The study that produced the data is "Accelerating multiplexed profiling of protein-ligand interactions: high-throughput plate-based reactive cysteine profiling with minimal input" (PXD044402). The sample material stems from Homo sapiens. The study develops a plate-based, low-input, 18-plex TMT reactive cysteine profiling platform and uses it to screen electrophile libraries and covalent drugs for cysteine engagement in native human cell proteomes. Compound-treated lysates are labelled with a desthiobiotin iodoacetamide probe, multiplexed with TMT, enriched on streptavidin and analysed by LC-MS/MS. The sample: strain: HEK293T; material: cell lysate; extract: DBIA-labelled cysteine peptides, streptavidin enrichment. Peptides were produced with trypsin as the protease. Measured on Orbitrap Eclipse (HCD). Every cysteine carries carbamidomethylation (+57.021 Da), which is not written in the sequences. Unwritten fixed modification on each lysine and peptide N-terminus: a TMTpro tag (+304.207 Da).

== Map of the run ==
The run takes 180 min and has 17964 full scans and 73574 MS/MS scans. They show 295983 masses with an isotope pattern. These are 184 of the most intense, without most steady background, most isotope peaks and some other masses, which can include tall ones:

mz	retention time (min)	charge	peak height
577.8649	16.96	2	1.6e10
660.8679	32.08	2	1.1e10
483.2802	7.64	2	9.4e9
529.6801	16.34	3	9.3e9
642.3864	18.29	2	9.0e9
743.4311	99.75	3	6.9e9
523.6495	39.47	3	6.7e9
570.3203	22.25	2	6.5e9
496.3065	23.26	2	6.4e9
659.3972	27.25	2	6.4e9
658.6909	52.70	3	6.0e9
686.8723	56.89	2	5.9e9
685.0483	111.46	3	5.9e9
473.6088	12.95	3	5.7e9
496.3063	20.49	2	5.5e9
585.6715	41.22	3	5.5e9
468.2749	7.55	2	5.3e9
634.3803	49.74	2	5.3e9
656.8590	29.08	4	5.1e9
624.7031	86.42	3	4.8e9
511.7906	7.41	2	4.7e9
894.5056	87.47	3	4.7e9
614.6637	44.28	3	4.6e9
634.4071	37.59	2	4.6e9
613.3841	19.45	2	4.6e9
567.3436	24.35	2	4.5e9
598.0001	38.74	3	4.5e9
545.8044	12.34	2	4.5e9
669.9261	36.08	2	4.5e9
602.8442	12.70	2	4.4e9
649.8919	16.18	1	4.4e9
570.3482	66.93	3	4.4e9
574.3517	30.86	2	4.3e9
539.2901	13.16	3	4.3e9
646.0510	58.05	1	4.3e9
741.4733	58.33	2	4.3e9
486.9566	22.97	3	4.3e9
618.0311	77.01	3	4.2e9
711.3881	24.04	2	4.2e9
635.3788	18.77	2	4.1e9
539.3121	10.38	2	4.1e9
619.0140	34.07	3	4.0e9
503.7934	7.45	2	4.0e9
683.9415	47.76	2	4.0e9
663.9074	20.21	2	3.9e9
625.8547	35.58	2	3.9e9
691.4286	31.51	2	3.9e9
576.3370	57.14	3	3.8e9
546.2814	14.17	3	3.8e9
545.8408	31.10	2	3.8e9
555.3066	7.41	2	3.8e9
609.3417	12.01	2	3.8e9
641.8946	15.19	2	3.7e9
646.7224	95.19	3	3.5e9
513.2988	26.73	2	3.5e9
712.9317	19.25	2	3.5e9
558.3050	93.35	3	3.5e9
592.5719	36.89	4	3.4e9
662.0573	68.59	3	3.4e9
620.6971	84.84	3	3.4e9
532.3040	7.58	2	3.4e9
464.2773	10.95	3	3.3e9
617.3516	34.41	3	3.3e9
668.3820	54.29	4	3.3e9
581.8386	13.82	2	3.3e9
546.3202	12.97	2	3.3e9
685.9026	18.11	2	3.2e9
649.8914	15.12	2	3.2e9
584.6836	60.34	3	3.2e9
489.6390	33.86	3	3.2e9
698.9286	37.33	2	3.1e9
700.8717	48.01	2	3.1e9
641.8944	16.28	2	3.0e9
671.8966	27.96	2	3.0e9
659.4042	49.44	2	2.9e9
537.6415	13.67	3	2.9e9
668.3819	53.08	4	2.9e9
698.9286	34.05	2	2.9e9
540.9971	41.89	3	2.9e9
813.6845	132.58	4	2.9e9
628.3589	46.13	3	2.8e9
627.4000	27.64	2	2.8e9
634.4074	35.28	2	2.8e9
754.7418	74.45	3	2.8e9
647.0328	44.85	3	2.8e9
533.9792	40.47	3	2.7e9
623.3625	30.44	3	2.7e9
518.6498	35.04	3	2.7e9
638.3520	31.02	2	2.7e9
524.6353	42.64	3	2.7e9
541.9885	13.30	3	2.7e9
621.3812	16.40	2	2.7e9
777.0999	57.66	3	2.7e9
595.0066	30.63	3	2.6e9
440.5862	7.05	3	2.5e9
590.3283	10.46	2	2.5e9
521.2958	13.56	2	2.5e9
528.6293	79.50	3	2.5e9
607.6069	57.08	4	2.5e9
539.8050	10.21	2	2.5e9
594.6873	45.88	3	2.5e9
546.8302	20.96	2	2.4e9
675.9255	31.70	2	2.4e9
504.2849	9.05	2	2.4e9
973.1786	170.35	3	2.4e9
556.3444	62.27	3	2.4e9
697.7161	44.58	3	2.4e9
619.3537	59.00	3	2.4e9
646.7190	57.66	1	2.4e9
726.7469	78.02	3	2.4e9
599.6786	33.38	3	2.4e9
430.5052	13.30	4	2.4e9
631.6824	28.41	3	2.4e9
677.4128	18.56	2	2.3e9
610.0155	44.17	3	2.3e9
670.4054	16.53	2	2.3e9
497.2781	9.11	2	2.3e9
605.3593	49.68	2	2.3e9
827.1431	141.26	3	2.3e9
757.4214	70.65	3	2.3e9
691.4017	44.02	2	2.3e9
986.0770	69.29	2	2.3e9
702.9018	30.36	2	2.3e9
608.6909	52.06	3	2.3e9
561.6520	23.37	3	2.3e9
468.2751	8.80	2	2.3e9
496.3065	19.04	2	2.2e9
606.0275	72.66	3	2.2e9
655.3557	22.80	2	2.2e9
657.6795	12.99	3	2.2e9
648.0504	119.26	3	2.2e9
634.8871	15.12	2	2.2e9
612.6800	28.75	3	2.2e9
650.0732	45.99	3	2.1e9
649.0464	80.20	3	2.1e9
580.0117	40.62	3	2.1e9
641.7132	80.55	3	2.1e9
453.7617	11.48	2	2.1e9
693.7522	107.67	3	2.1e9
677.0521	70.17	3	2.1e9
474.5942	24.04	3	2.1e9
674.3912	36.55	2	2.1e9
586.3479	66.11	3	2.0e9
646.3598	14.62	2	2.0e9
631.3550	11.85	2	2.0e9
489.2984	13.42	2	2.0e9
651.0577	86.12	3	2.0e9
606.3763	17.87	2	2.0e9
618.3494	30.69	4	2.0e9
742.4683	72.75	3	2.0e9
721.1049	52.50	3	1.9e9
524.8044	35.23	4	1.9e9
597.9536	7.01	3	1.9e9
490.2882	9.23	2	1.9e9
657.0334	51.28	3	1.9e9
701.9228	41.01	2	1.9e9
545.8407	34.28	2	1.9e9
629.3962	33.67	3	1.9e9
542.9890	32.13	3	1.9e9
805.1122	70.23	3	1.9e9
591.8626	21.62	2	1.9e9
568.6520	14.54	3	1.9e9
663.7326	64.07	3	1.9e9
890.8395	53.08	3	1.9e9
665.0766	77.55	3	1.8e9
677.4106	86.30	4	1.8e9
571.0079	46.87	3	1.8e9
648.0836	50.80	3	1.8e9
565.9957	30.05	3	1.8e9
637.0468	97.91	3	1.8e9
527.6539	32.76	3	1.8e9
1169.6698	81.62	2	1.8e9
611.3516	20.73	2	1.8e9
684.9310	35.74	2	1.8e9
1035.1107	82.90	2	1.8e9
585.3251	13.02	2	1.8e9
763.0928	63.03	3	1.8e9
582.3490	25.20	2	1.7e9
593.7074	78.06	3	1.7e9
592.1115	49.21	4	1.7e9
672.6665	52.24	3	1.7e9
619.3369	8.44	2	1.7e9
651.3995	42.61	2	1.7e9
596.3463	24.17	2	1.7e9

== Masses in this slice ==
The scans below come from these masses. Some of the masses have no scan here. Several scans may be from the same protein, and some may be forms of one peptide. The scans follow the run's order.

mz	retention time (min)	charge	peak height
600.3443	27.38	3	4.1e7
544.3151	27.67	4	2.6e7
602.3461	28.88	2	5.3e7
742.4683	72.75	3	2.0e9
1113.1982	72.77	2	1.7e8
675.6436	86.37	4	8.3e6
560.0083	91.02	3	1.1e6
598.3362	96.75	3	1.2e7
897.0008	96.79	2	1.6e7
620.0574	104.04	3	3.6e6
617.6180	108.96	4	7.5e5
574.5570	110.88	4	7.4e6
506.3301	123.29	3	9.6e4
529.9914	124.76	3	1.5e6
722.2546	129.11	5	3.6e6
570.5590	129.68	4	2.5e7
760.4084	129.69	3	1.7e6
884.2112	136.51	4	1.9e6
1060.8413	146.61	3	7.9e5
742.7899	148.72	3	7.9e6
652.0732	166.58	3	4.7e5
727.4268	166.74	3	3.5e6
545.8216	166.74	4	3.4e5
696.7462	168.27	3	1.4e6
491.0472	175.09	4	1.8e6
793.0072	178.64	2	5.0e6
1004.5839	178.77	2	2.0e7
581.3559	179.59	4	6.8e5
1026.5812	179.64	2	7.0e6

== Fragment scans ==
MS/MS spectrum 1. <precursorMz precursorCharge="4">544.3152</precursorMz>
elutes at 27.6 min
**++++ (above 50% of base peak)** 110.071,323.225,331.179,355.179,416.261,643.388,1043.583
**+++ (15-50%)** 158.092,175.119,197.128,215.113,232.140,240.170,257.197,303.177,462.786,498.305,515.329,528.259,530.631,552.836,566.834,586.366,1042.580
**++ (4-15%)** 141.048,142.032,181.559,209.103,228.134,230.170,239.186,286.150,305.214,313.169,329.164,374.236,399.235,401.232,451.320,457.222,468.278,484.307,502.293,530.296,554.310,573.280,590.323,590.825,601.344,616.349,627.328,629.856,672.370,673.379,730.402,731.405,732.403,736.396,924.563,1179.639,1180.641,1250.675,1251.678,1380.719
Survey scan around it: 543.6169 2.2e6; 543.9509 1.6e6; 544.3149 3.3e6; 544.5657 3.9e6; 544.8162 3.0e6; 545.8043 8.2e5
Interpretation: unassigned

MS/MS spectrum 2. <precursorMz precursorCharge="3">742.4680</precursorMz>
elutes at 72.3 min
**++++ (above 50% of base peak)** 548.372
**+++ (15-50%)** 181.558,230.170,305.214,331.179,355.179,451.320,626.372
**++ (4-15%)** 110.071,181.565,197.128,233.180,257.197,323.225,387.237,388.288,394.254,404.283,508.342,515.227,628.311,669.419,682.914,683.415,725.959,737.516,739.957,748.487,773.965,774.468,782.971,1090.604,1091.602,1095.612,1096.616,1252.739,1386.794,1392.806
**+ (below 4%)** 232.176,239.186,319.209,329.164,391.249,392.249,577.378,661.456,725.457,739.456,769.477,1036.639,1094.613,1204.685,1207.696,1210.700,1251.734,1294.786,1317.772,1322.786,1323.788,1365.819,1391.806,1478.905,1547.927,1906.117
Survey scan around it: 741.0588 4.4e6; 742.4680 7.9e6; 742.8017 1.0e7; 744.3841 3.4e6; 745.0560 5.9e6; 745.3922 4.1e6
Interpretation: ALLVGEHLNIIVTPK (fairly confident)
Protein: Complement C5 (C5, P01031)
Fragment ions: 110.07 = H immonium | 305.21 = whole tag | 451.32 = y1 | 548.37 = y2 | 626.37 = b9(2+) | 682.91 = b10(2+) | 683.42 = b10(2+) iso1 | 739.46 = b11(2+) | 748.49 = y4 | 1251.73 = b9

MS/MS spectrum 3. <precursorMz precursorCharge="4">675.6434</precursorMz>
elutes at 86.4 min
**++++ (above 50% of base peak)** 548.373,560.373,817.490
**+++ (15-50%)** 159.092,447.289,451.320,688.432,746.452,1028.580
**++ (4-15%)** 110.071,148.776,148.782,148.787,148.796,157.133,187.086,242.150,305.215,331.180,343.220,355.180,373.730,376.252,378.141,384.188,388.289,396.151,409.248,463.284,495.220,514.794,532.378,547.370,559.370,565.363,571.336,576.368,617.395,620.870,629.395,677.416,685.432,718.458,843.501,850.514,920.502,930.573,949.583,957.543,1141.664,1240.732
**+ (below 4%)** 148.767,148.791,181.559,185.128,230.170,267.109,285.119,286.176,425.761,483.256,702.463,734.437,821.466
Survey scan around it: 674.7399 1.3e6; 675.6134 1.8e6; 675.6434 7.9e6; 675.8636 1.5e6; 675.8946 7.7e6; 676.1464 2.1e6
Interpretation: AALWALQGGTSVVIANGTHPK (confident)
Protein: Delta-1-pyrroline-5-carboxylate synthase (ALDH18A1, P54886)
Fragment ions: 110.07 = H immonium | 157.13 = internal AL-CO | 159.09 = W immonium | 185.13 = internal AL | 242.15 = internal LQ | 286.18 = internal SVV | 305.22 = whole tag | 343.22 = y3(2+) | 376.25 = b1 | 447.29 = b2 | 451.32 = y1 | 514.79 = y7(2+) | 532.38 = a3 | 548.37 = y2 | 560.37 = b3 | 571.34 = y8(2+) | 620.87 = y9(2+) | 685.43 = y3 | 718.46 = a4 | 746.45 = b4 | 817.49 = b5 | 821.47 = y14(2+) | 843.50 = y5 | 930.57 = b6 | 957.54 = y6 | 1028.58 = y7 | 1141.66 = y8 | 1240.73 = y9

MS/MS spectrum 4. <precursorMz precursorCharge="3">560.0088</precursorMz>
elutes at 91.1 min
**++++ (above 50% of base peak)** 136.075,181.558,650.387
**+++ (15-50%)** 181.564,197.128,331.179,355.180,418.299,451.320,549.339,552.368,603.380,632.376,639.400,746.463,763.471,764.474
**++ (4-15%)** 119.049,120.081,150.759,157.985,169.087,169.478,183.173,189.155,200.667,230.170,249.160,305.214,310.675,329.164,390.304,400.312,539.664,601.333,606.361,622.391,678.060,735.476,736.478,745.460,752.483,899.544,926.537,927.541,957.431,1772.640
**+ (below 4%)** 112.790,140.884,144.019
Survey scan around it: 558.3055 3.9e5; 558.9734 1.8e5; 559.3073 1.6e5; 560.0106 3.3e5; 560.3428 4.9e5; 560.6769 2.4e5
Interpretation: LMTIYLSTK (confident)
Protein: Ubiquitin conjugation factor E4 A (UBE4A, Q14139)
Fragment ions: 136.08 = Y immonium | 305.21 = whole tag | 390.30 = a1 | 418.30 = b1 | 451.32 = y1 | 549.34 = b2 | 552.37 = y2 | 622.39 = a3 | 632.38 = b3-H2O | 639.40 = y3 | 650.39 = b3 | 735.48 = a4 | 745.46 = b4-H2O | 752.48 = y4 | 763.47 = b4 | 926.54 = b5

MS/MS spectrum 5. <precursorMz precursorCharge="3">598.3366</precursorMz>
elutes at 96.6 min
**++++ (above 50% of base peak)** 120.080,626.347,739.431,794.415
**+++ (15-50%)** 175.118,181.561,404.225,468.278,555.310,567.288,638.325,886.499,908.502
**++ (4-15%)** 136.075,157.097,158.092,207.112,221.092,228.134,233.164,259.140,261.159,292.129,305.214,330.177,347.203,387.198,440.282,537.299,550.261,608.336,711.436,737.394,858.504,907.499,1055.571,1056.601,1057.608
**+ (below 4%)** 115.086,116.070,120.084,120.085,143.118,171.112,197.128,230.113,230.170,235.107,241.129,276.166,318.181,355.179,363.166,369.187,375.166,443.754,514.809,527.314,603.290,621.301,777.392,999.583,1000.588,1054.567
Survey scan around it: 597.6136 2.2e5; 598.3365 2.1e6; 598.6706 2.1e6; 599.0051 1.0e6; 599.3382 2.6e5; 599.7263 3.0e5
Interpretation: YSALFLGVAYGATR (confident)
Protein: ATP synthase F(0) complex subunit e, mitochondrial (ATP5ME, P56385)
Fragment ions: 120.08 = F immonium | 136.08 = Y immonium | 143.12 = internal LG-CO | 157.10 = internal GV | 158.09 = y1-NH3 | 171.11 = internal LG | 175.12 = y1 | 207.11 = internal AY-CO | 221.09 = internal YG | 228.13 = internal GVA | 230.11 = internal GAT | 233.16 = internal LF-CO | 235.11 = internal AY | 259.14 = y2-NH3 | 261.16 = internal LF | 276.17 = y2 | 292.13 = internal AYG | 305.21 = whole tag | 318.18 = internal FLG | 330.18 = y3-NH3 | 347.20 = y3 | 363.17 = internal AYGA | 387.20 = y4-NH3 | 404.23 = y4 | 440.28 = a1 | 468.28 = b1 | 527.31 = a2 | 537.30 = b2-H2O | 550.26 = y5-NH3 | 555.31 = b2 | 567.29 = y5 | 608.34 = b3-H2O | 621.30 = y6-NH3 | 626.35 = b3 | 638.33 = y6 | 711.44 = a4 | 737.39 = y7 | 739.43 = b4 | 777.39 = y8-NH3 | 794.42 = y8 | 858.50 = a5 | 886.50 = b5 | 907.50 = y9 | 999.58 = b6 | 1054.57 = y10 | 1056.60 = b7

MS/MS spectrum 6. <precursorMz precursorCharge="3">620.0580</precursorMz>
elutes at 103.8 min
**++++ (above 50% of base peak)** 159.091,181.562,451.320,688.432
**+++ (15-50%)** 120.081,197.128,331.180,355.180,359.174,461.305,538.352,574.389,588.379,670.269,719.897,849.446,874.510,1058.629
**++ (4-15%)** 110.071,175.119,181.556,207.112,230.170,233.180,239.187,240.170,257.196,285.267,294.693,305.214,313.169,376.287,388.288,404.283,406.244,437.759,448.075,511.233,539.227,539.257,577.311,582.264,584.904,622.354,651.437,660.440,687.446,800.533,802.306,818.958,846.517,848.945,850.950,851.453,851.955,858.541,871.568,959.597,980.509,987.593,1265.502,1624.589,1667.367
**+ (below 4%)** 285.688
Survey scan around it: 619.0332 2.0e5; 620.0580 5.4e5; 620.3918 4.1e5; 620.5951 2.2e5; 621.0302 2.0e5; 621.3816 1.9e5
Interpretation: VGLNWLALVHK (confident)
Protein: SWI/SNF-related matrix-associated actin-dependent regulator of chromatin subfamily A containing DEAD/H box 1 (SMARCAD1, Q9H4L7)
Fragment ions: 110.07 = H immonium | 159.09 = W immonium | 294.69 = y2(2+) | 305.21 = whole tag | 376.29 = a1 | 404.28 = b1 | 451.32 = y1 | 461.31 = b2 | 574.39 = b3 | 588.38 = y2 | 660.44 = a4 | 687.45 = y3 | 688.43 = b4 | 800.53 = y4 | 846.52 = a5 | 871.57 = y5 | 874.51 = b5 | 959.60 = a6 | 987.59 = b6 | 1058.63 = b7

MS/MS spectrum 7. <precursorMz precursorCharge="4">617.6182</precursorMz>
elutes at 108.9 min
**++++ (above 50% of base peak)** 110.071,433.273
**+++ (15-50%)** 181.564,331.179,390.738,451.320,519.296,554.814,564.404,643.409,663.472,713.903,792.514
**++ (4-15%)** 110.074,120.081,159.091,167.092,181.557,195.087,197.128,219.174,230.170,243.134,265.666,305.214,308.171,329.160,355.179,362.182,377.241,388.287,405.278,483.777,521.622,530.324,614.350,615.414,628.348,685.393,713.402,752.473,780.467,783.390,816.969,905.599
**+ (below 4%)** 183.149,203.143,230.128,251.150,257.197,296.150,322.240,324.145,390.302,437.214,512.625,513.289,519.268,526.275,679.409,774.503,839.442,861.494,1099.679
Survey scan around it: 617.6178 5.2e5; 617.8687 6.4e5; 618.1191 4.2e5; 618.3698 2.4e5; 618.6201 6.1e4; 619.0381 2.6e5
Interpretation: QPLHWAAFLGHLEVLK (confident)
Protein: Serine/threonine-protein phosphatase 6 regulatory ankyrin repeat subunit C (ANKRD52, Q8NB46)
Fragment ions: 110.07 = H immonium | 120.08 = F immonium | 159.09 = W immonium | 167.09 = internal GH-CO | 195.09 = internal GH | 243.13 = internal LE | 251.15 = internal LH | 296.15 = internal HW-CO | 305.21 = whole tag | 308.17 = internal LGH | 324.15 = internal HW | 329.16 = internal WAA | 390.74 = b4(2+) | 405.28 = a1 | 433.27 = b1 | 437.21 = internal GHLE | 451.32 = y1 | 483.78 = b5(2+) | 519.30 = b6(2+) | 521.62 = b11(3+) | 530.32 = b2 | 554.81 = b7(2+) | 564.40 = y2 | 615.41 = a3 | 628.35 = b8(2+) | 643.41 = b3 | 663.47 = y3 | 713.40 = b10(2+) | 713.90 = b10(2+) iso1 | 752.47 = a4 | 774.50 = y4-H2O | 780.47 = b4 | 792.51 = y4 | 905.60 = y5 | 1099.68 = y7

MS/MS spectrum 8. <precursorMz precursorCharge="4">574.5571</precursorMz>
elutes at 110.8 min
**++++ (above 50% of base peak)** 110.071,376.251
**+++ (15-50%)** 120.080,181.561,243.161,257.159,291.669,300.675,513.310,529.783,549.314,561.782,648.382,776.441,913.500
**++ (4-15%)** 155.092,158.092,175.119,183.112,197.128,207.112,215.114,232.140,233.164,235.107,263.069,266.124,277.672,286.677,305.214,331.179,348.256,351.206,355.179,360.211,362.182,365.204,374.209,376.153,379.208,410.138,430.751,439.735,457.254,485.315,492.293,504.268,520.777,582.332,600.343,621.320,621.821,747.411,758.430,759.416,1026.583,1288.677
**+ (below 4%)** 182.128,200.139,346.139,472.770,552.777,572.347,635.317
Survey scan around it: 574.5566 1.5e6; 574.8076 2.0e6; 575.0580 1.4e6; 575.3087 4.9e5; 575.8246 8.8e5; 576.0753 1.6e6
Interpretation: AHSFLM[Oxidation]DFIHQVGLFGR (confident)
Protein: Nuclear pore complex protein Nup133 (NUP133, Q8WUM0)
Fragment ions: 110.07 = H immonium | 120.08 = F immonium | 158.09 = y1-NH3 | 175.12 = y1 | 207.11 = internal SF-CO | 215.11 = y2-NH3 | 232.14 = y2 | 235.11 = internal SF | 257.16 = b2(2+) | 263.07 = internal M[Oxidation]D | 266.12 = internal HQ | 291.67 = b3-H2O(2+) | 300.68 = b3(2+) | 305.21 = whole tag | 348.26 = a1 | 362.18 = y3-NH3 | 365.20 = b4-H2O(2+) | 374.21 = b4(2+) | 376.15 = internal LM[Oxidation]D | 376.25 = b1 | 379.21 = y3 | 410.14 = internal M[Oxidation]DF | 430.75 = b5(2+) | 457.25 = y8(2+) | 485.32 = a2 | 492.29 = y4 | 504.27 = b6(2+) | 513.31 = b2 | 549.31 = y5 | 552.78 = b7-H2O(2+) | 561.78 = b7(2+) | 572.35 = a3 | 582.33 = b3-H2O | 600.34 = b3 | 635.32 = b8(2+) | 648.38 = y6 | 747.41 = b4 | 759.42 = y7-NH3 | 776.44 = y7 | 913.50 = y8 | 1026.58 = y9 | 1288.68 = y11

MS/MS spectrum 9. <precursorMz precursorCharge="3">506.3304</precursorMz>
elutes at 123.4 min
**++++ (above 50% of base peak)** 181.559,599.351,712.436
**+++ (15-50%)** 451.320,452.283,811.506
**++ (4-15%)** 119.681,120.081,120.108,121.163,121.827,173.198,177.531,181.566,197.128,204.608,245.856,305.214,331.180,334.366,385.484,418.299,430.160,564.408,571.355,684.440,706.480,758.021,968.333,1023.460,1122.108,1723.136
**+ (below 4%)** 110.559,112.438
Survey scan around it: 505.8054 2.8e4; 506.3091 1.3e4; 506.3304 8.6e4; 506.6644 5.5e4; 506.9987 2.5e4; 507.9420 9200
Interpretation: FFLVAALK (confident)
Protein: Protein FAM135A (FAM135A, Q9P2D6)
Fragment ions: 120.08 = F immonium | 305.21 = whole tag | 451.32 = y1 | 452.28 = b1 | 564.41 = y2 | 571.36 = a2 | 599.35 = b2 | 684.44 = a3 | 706.48 = y4 | 712.44 = b3 | 811.51 = b4

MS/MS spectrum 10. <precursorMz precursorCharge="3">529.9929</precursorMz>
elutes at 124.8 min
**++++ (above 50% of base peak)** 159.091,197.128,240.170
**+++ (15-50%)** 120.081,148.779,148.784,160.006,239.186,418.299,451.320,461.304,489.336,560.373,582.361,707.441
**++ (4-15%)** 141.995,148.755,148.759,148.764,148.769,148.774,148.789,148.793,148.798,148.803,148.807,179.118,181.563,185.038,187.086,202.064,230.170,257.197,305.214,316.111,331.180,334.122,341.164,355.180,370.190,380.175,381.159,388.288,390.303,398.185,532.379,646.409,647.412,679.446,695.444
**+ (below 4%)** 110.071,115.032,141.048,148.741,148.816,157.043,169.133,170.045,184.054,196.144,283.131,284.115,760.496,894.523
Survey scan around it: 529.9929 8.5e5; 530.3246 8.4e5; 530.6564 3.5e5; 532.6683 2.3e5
Interpretation: LAAFWLMK (confident)
Protein: Regulator of microtubule dynamics protein 1 (RMDN1, Q96DB5)
Fragment ions: 120.08 = F immonium | 159.09 = W immonium | 305.21 = whole tag | 390.30 = a1 | 418.30 = b1 | 451.32 = y1 | 489.34 = b2 | 532.38 = a3 | 560.37 = b3 | 582.36 = y2 | 679.45 = a4 | 695.44 = y3 | 707.44 = b4

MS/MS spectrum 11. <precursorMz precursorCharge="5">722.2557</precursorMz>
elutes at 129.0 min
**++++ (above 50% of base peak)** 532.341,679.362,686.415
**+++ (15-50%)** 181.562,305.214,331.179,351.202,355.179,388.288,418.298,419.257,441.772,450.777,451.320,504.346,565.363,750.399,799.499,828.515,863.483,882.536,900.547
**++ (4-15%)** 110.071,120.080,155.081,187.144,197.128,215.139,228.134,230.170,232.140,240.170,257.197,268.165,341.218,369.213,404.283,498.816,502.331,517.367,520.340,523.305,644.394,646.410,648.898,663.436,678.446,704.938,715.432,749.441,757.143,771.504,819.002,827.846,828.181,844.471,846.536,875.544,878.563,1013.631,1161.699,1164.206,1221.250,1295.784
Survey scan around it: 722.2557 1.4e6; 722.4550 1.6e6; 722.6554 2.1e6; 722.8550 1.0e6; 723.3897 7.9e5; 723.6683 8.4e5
Interpretation: NIPGITLLNVSKLNILKLAPGGHVGR (confident)
Protein: Large ribosomal subunit protein uL4 (RPL4, P36578)
Fragment ions: 110.07 = H immonium | 155.08 = internal PG | 187.14 = internal IT-CO | 197.13 = internal IT-H2O | 215.14 = internal IT | 228.13 = internal LN | 232.14 = y2 | 268.17 = internal IPG | 305.21 = whole tag | 341.22 = internal LLN | 369.21 = internal PGIT | 419.26 = b1 | 502.33 = internal SK-H2O | 504.35 = a2 | 520.34 = internal SK | 532.34 = b2 | 679.36 = y7 | 686.42 = b4 | 704.94 = y11(2+) | 750.40 = y8 | 771.50 = a5 | 799.50 = b5 | 827.85 = y18(3+) | 828.18 = y18(3+) iso1 | 828.52 = y18(3+) iso2 | 863.48 = y9 | 882.54 = b6-H2O | 900.55 = b6 | 1013.63 = b7 | 1295.78 = y10

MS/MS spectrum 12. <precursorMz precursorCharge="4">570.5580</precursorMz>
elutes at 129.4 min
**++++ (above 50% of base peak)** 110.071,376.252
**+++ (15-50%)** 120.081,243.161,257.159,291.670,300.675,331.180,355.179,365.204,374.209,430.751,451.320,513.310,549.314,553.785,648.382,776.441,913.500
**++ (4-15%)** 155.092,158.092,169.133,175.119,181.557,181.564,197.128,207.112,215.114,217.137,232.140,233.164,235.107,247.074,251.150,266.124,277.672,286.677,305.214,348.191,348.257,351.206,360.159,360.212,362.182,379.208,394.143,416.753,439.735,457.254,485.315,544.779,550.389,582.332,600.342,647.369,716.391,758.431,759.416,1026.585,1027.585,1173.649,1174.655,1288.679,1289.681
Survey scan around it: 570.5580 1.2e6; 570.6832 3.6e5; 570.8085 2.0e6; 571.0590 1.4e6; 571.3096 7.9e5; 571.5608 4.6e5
Against scan 8, the neutral mass is about 16.00 Da lighter. Recurring here: scan 8's y3, y5, y6, y7, y8, y8(2+), y9 and y11. Shifted by that mass, divided by the ion's charge: that scan's b7(2+) to 553.79.
Interpretation: AHSFLMDFIHQVGLFGR (confident)
Protein: Nuclear pore complex protein Nup133 (NUP133, Q8WUM0)
Fragment ions: 110.07 = H immonium | 120.08 = F immonium | 158.09 = y1-NH3 | 175.12 = y1 | 207.11 = internal SF-CO | 215.11 = y2-NH3 | 232.14 = y2 | 235.11 = internal SF | 247.07 = internal MD | 251.15 = internal IH | 257.16 = b2(2+) | 266.12 = internal HQ | 291.67 = b3-H2O(2+) | 300.68 = b3(2+) | 305.21 = whole tag | 348.19 = internal SFL | 348.26 = a1 | 360.16 = internal LMD | 362.18 = y3-NH3 | 365.20 = b4-H2O(2+) | 374.21 = b4(2+) | 376.25 = b1 | 379.21 = y3 | 394.14 = internal MDF | 430.75 = b5(2+) | 457.25 = y8(2+) | 485.32 = a2 | 513.31 = b2 | 544.78 = b7-H2O(2+) | 549.31 = y5 | 553.79 = b7(2+) | 582.33 = b3-H2O | 600.34 = b3 | 648.38 = y6 | 759.42 = y7-NH3 | 776.44 = y7 | 913.50 = y8 | 1026.59 = y9 | 1027.59 = y9 iso1 | 1173.65 = y10 | 1174.66 = y10 iso1 | 1288.68 = y11 | 1289.68 = y11 iso1

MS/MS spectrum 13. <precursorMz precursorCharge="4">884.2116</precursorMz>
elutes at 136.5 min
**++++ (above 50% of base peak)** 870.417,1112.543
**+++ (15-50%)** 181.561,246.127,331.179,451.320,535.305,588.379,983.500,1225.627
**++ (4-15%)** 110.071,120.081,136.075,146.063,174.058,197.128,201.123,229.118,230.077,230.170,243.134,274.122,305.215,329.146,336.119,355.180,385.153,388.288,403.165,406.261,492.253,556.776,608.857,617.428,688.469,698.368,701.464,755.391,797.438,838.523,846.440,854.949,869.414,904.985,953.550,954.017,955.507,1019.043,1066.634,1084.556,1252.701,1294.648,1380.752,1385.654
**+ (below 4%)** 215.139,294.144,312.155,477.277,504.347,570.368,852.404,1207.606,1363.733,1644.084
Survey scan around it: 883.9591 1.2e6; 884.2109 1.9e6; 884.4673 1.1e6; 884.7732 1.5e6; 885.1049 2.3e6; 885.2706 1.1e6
Interpretation: TEYGDLELCIEVVDNVQDAIDHIHK (confident)
Protein: Delta-1-pyrroline-5-carboxylate synthase (ALDH18A1, P54886)
Fragment ions: 110.07 = H immonium | 136.08 = Y immonium | 201.12 = internal DL-CO | 215.14 = internal LE-CO | 229.12 = internal DL | 230.08 = internal DN | 243.13 = internal LE | 246.13 = internal LC-CO | 274.12 = internal LC | 305.22 = whole tag | 329.15 = internal VDN | 336.12 = internal YGD | 385.15 = internal ELC-H2O | 403.17 = internal ELC | 406.26 = b1 | 451.32 = y1 | 477.28 = y5(2+) | 535.31 = b2 | 570.37 = y2-H2O | 588.38 = y2 | 698.37 = b3 | 701.46 = y3 | 755.39 = b4 | 797.44 = y11(2+) | 838.52 = y4 | 846.44 = y12-NH3(2+) | 852.40 = b5-H2O | 854.95 = y12(2+) | 870.42 = b5 | 953.55 = y5 | 954.02 = y14(2+) | 955.51 = a6 | 983.50 = b6 | 1066.63 = y6 | 1084.56 = a7 | 1112.54 = b7 | 1207.61 = b8-H2O | 1225.63 = b8 | 1252.70 = y8 | 1363.73 = y9-NH3 | 1380.75 = y9 | 1385.65 = b9

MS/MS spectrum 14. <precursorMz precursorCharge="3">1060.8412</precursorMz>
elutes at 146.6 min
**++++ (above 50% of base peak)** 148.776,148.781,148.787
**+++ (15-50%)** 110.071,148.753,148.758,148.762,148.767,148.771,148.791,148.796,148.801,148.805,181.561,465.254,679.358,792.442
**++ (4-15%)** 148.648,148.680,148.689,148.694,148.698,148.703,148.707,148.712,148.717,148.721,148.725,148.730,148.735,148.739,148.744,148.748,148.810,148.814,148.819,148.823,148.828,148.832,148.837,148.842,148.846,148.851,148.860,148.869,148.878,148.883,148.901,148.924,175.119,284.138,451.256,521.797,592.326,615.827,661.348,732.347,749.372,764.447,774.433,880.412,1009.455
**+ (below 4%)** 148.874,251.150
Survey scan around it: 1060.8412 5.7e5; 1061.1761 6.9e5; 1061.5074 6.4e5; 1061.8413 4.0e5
Interpretation: DATSIHLMGIWCYTFAEMPWYQR (fairly confident)
Protein: Regulator of microtubule dynamics protein 1 (RMDN1, Q96DB5)
Fragment ions: 110.07 = H immonium | 175.12 = y1 | 465.25 = b6(2+) | 521.80 = b7(2+) | 592.33 = b3 | 615.83 = b9(2+) | 661.35 = b4-H2O | 679.36 = b4 | 732.35 = y5-NH3 | 749.37 = y5 | 764.45 = a5 | 774.43 = b5-H2O | 792.44 = b5 | 880.41 = y6 | 1009.46 = y7

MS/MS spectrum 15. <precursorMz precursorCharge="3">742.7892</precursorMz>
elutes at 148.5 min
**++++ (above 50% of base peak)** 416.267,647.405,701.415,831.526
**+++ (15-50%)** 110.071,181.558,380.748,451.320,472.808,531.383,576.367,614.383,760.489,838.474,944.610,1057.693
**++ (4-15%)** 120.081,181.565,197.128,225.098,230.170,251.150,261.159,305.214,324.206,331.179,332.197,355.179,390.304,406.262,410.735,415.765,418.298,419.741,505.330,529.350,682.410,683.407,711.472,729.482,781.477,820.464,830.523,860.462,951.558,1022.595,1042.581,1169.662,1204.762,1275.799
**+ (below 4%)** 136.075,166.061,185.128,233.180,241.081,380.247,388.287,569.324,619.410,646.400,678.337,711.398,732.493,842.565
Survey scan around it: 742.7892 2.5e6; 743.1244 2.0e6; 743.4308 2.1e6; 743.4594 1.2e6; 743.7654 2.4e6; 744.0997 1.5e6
Interpretation: TVAALALLFAIHSYK (confident)
Protein: Structural maintenance of chromosomes protein 1A (SMC1A, Q14683)
Fragment ions: 110.07 = H immonium | 120.08 = F immonium | 136.08 = Y immonium | 185.13 = internal AL | 225.10 = internal HS | 251.15 = internal IH | 261.16 = internal LF | 305.21 = whole tag | 332.20 = internal LFA | 406.26 = b1 | 410.74 = y4-H2O(2+) | 419.74 = y4(2+) | 451.32 = y1 | 505.33 = b2 | 576.37 = b3 | 614.38 = y2 | 619.41 = a4 | 647.41 = b4 | 683.41 = y3-H2O | 701.42 = y3 | 732.49 = a5 | 760.49 = b5 | 781.48 = y11-H2O(2+) | 820.46 = y4-H2O | 831.53 = b6 | 838.47 = y4 | 944.61 = b7 | 951.56 = y5 | 1022.60 = y6 | 1057.69 = b8 | 1169.66 = y7 | 1204.76 = b9 | 1275.80 = b10

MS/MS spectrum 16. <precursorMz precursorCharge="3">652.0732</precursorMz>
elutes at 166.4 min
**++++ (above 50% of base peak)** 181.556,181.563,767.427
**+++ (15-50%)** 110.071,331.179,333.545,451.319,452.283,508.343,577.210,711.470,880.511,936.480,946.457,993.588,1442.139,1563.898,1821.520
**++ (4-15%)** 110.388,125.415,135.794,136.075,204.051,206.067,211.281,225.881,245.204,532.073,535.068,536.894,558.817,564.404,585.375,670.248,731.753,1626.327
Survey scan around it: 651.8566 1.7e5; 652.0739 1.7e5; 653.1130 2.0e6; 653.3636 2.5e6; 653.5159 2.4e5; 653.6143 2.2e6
Interpretation: FVTDLLLHFIK (confident)
Protein: PH-interacting protein (PHIP, Q8WWQ0)
Fragment ions: 110.07 = H immonium | 451.32 = y1 | 452.28 = b1 | 564.40 = y2 | 711.47 = y3 | 767.43 = b4 | 880.51 = b5 | 993.59 = b6

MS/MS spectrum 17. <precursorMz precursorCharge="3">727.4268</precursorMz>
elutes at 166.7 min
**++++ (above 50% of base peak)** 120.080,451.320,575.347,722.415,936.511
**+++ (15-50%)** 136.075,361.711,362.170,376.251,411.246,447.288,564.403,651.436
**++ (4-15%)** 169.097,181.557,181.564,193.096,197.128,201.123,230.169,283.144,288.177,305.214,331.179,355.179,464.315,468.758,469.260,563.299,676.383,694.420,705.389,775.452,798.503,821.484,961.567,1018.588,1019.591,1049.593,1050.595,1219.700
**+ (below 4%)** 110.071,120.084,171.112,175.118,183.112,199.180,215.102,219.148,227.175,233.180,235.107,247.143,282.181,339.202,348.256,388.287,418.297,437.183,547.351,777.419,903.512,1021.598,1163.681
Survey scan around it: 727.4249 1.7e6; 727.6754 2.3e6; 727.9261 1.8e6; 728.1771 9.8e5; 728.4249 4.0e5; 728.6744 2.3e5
Interpretation: AAQFVDLLGYFSLK (confident)
Protein: E3 ubiquitin-protein ligase UBR4 (UBR4, Q5T4S7)
Fragment ions: 120.08 = F immonium | 136.08 = Y immonium | 171.11 = internal LG | 183.11 = internal SL-H2O | 199.18 = internal LL-CO | 201.12 = internal SL | 215.10 = internal VD | 219.15 = internal FV-CO | 227.18 = internal LL | 235.11 = internal FS | 247.14 = internal FV | 305.21 = whole tag | 348.26 = a1 | 362.17 = internal FVD | 376.25 = b1 | 447.29 = b2 | 451.32 = y1 | 547.35 = a3 | 564.40 = y2 | 575.35 = b3 | 651.44 = y3 | 694.42 = a4 | 705.39 = b4-NH3 | 722.42 = b4 | 798.50 = y4 | 821.48 = b5 | 936.51 = b6 | 961.57 = y5 | 1018.59 = y6 | 1019.59 = y6 iso1 | 1021.60 = a7 | 1049.59 = b7 | 1050.60 = b7 iso1 | 1219.70 = b9

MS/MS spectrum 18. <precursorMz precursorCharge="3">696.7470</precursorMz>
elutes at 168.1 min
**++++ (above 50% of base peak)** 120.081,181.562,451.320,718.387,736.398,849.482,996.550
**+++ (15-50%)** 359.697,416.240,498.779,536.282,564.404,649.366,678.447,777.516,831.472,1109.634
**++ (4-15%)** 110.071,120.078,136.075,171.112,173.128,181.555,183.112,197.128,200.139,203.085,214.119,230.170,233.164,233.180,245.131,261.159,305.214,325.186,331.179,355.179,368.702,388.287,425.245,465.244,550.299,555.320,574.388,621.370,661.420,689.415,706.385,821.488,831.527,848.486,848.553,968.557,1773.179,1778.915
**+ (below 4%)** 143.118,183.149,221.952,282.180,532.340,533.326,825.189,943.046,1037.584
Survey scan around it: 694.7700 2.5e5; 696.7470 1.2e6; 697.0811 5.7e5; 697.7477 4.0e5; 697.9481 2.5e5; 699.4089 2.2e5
Interpretation: CALSLFLMAVNIK (confident)
Protein: E3 ubiquitin-protein ligase UBR4 (UBR4, Q5T4S7)
Fragment ions: 120.08 = F immonium | 143.12 = internal AV-CO | 171.11 = internal AV | 203.09 = internal MA | 214.12 = internal VN | 233.16 = internal LF-CO | 245.13 = internal LM | 261.16 = internal LF | 305.21 = whole tag | 451.32 = y1 | 465.24 = b1 | 536.28 = b2 | 564.40 = y2 | 621.37 = a3 | 649.37 = b3 | 661.42 = y3-NH3 | 678.45 = y3 | 718.39 = b4-H2O | 736.40 = b4 | 777.52 = y4 | 821.49 = a5 | 831.47 = b5-H2O | 831.53 = y5-NH3 | 848.55 = y5 | 849.48 = b5 | 968.56 = a6 | 996.55 = b6 | 1109.63 = b7

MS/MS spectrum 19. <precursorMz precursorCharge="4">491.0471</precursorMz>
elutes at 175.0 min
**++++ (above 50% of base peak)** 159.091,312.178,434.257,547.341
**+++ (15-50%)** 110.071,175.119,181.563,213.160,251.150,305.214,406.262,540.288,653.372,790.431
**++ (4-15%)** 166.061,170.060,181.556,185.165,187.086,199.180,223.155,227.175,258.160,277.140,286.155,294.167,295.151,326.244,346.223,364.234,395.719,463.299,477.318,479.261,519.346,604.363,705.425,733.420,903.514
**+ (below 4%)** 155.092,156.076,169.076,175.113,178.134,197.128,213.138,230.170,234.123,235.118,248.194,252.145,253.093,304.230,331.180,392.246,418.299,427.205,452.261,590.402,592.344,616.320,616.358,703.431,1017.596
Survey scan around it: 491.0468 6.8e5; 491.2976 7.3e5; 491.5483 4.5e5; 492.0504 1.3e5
Interpretation: ELWVLLIHLLDHR (confident)
Protein: Protein MMS22-like (MMS22L, Q6ZRQ5)
Fragment ions: 110.07 = H immonium | 159.09 = W immonium | 175.12 = y1 | 185.17 = internal VL-CO | 199.18 = internal LL-CO | 213.16 = internal VL | 223.16 = internal IH-CO | 227.18 = internal LL | 251.15 = internal IH | 253.09 = internal DH | 258.16 = internal WV-CO | 286.16 = internal WV | 294.17 = y2-H2O | 295.15 = y2-NH3 | 305.21 = whole tag | 312.18 = y2 | 326.24 = internal VLL | 364.23 = internal LIH | 395.72 = y6(2+) | 406.26 = a1 | 427.21 = y3 | 434.26 = b1 | 452.26 = y7(2+) | 477.32 = internal LLIH | 479.26 = internal HLLD | 519.35 = a2 | 540.29 = y4 | 547.34 = b2 | 653.37 = y5 | 705.43 = a3 | 733.42 = b3 | 790.43 = y6 | 903.51 = y7

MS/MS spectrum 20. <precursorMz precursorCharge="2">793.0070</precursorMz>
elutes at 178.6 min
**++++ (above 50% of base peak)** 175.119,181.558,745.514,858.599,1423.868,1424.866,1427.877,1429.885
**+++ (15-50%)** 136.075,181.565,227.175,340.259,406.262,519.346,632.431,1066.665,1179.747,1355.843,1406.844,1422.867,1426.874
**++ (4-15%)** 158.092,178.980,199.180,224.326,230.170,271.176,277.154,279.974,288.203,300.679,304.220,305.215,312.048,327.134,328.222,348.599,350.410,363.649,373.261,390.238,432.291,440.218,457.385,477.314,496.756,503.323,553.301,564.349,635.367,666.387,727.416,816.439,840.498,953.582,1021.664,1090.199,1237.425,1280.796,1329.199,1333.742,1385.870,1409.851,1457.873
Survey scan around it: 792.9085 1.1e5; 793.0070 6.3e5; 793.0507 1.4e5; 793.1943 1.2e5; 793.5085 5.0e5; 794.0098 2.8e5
Interpretation: TILLLYYLLR (confident)
Protein: Peroxisomal membrane protein PEX16 (PEX16, Q9Y5Y5)
Fragment ions: 136.08 = Y immonium | 158.09 = y1-NH3 | 175.12 = y1 | 271.18 = y2-NH3 | 288.20 = y2 | 305.22 = whole tag | 340.26 = internal ILL | 390.24 = internal LLY | 406.26 = b1 | 440.22 = internal LYY | 503.32 = internal LLLY | 519.35 = b2 | 553.30 = internal LLYY | 564.35 = y4 | 632.43 = b3 | 727.42 = y5 | 745.51 = b4 | 840.50 = y6 | 858.60 = b5 | 953.58 = y7 | 1021.66 = b6 | 1066.67 = y8 | 1179.75 = y9

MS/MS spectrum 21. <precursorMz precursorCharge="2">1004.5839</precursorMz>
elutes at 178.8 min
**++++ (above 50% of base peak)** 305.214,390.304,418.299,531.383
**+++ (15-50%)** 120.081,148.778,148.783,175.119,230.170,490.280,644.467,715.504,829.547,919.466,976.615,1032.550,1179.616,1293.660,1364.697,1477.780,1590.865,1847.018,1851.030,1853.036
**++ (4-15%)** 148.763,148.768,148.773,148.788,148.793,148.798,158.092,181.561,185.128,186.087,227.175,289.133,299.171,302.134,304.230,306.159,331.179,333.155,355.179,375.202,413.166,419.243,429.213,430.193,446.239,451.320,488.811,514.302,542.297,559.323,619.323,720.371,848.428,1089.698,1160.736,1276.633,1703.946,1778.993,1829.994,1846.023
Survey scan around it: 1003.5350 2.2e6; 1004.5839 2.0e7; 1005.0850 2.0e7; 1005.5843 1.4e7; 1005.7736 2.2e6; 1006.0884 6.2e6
Interpretation: ILLANFLAQTEALMR (confident)
Protein: Glucose-6-phosphate isomerase (GPI, P06744)
Fragment ions: 120.08 = F immonium | 158.09 = y1-NH3 | 175.12 = y1 | 185.13 = internal LA | 186.09 = internal AN | 227.18 = internal LL | 289.13 = y2-NH3 | 299.17 = internal LAN | 302.13 = internal TEA | 305.21 = whole tag | 306.16 = y2 | 333.16 = internal ANF | 375.20 = internal NFL | 390.30 = a1 | 418.30 = b1 | 419.24 = y3 | 430.19 = internal AQTE | 446.24 = internal LANF | 490.28 = y4 | 531.38 = b2 | 619.32 = y5 | 644.47 = b3 | 715.50 = b4 | 720.37 = y6 | 829.55 = b5 | 848.43 = y7 | 919.47 = y8 | 976.62 = b6 | 1032.55 = y9 | 1089.70 = b7 | 1160.74 = b8 | 1179.62 = y10 | 1276.63 = y11-NH3 | 1293.66 = y11 | 1364.70 = y12 | 1477.78 = y13 | 1590.87 = y14

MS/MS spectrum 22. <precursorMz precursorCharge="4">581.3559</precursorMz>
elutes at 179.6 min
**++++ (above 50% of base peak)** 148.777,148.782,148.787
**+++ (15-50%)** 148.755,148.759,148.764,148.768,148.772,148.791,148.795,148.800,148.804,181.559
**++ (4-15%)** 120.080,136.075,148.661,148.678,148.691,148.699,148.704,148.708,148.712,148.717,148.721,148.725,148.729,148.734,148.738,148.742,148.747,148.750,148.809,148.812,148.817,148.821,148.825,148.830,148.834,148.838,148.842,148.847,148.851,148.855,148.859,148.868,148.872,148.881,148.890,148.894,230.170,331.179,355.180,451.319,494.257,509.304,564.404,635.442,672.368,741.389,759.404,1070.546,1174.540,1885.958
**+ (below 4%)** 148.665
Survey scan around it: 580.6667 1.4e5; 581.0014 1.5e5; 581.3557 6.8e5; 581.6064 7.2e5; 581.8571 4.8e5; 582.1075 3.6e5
Interpretation: GFYSVETFLLLLALK (fairly confident)
Protein: Serine/threonine-protein phosphatase 4 catalytic subunit (PPP4C, P60510)
Fragment ions: 120.08 = F immonium | 136.08 = Y immonium | 451.32 = y1 | 509.30 = b2 | 564.40 = y2 | 635.44 = y3 | 672.37 = b3 | 741.39 = b4-H2O | 759.40 = b4 | 1070.55 = b7-H2O

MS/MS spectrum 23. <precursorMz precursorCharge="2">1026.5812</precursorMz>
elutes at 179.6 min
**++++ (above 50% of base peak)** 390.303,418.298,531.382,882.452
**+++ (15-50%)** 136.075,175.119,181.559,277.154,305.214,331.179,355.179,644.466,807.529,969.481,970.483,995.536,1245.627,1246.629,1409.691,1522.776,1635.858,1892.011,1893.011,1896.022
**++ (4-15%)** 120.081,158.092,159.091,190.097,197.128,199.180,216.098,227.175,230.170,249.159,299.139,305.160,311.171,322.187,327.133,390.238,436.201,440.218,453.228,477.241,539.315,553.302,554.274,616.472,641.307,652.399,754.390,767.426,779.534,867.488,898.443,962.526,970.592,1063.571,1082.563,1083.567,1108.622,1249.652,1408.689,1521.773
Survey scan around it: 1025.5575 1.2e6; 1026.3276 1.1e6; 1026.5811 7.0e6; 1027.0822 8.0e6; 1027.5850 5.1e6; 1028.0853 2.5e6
Interpretation: ILLYYIAGSLSTMFR (confident)
Protein: Histone acetyltransferase type B catalytic subunit (HAT1, O14929)
Fragment ions: 120.08 = F immonium | 136.08 = Y immonium | 158.09 = y1-NH3 | 175.12 = y1 | 199.18 = internal LL-CO | 216.10 = internal AGS | 227.18 = internal LL | 249.16 = internal LY-CO | 277.15 = internal LY | 299.14 = internal YY-CO | 305.16 = y2-NH3 | 305.21 = whole tag | 322.19 = y2 | 327.13 = internal YY | 390.24 = internal LLY | 390.30 = a1 | 418.30 = b1 | 436.20 = y3-NH3 | 440.22 = internal LYY | 453.23 = y3 | 531.38 = b2 | 553.30 = internal LLYY | 554.27 = y4 | 616.47 = a3 | 641.31 = y5 | 644.47 = b3 | 754.39 = y6 | 779.53 = a4 | 807.53 = b4 | 898.44 = y8 | 969.48 = y9 | 970.48 = y9 iso1 | 970.59 = b5 | 1082.56 = y10 | 1083.57 = y10 iso1 | 1245.63 = y11 | 1408.69 = y12 | 1521.77 = y13

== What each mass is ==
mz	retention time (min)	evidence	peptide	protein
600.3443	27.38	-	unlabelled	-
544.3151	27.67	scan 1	unlabelled	-
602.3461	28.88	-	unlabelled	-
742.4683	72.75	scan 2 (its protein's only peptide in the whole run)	ALLVGEHLNIIVTPK	C5 (rests on one peptide)
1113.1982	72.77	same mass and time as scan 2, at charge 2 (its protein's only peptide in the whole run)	ALLVGEHLNIIVTPK	C5 (rests on one peptide)
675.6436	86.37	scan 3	AALWALQGGTSVVIANGTHPK	ALDH18A1
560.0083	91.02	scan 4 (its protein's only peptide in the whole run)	LMTIYLSTK	UBE4A (rests on one peptide)
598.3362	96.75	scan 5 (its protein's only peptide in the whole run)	YSALFLGVAYGATR	ATP5ME (rests on one peptide)
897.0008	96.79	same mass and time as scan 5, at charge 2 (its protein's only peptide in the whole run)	YSALFLGVAYGATR	ATP5ME (rests on one peptide)
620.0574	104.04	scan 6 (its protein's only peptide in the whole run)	VGLNWLALVHK	SMARCAD1 (rests on one peptide)
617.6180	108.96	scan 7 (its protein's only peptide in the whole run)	QPLHWAAFLGHLEVLK	ANKRD52 (rests on one peptide)
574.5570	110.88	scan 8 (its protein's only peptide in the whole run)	AHSFLM[Oxidation]DFIHQVGLFGR	NUP133 (rests on one peptide)
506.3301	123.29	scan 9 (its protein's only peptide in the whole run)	FFLVAALK	FAM135A (rests on one peptide)
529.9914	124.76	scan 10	LAAFWLMK	RMDN1
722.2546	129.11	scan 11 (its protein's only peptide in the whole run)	NIPGITLLNVSKLNILKLAPGGHVGR	RPL4 (rests on one peptide)
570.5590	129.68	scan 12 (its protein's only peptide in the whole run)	AHSFLMDFIHQVGLFGR	NUP133 (rests on one peptide)
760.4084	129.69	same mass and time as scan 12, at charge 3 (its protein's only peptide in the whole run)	AHSFLMDFIHQVGLFGR	NUP133 (rests on one peptide)
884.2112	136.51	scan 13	TEYGDLELCIEVVDNVQDAIDHIHK	ALDH18A1
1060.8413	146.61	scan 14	DATSIHLMGIWCYTFAEMPWYQR	RMDN1
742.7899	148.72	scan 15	TVAALALLFAIHSYK	SMC1A
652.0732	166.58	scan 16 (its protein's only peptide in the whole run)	FVTDLLLHFIK	PHIP (rests on one peptide)
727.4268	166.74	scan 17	AAQFVDLLGYFSLK	UBR4
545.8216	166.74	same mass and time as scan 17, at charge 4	AAQFVDLLGYFSLK	UBR4
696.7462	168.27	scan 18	CALSLFLMAVNIK	UBR4
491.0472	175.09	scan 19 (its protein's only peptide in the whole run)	ELWVLLIHLLDHR	MMS22L (rests on one peptide)
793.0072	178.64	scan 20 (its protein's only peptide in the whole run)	TILLLYYLLR	PEX16 (rests on one peptide)
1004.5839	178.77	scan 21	ILLANFLAQTEALMR	GPI
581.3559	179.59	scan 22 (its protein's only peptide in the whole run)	GFYSVETFLLLLALK	PPP4C (rests on one peptide)
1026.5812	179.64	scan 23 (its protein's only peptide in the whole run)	ILLYYIAGSLSTMFR	HAT1 (rests on one peptide)

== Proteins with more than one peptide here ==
- Scans 3 and 13: 2 peptides of Delta-1-pyrroline-5-carboxylate synthase (ALDH18A1, P54886). These scans cover residues 314-334 and 666-690 of its 795 residues.
- Scans 10 and 14: 2 peptides of Regulator of microtubule dynamics protein 1 (RMDN1, Q96DB5). These scans cover residues 204-226 and 278-285 of its 314 residues.
- Scans 17 and 18: 2 peptides of E3 ubiquitin-protein ligase UBR4 (UBR4, Q5T4S7). These scans cover residues 3465-3478 and 3992-4004 of its 5183 residues.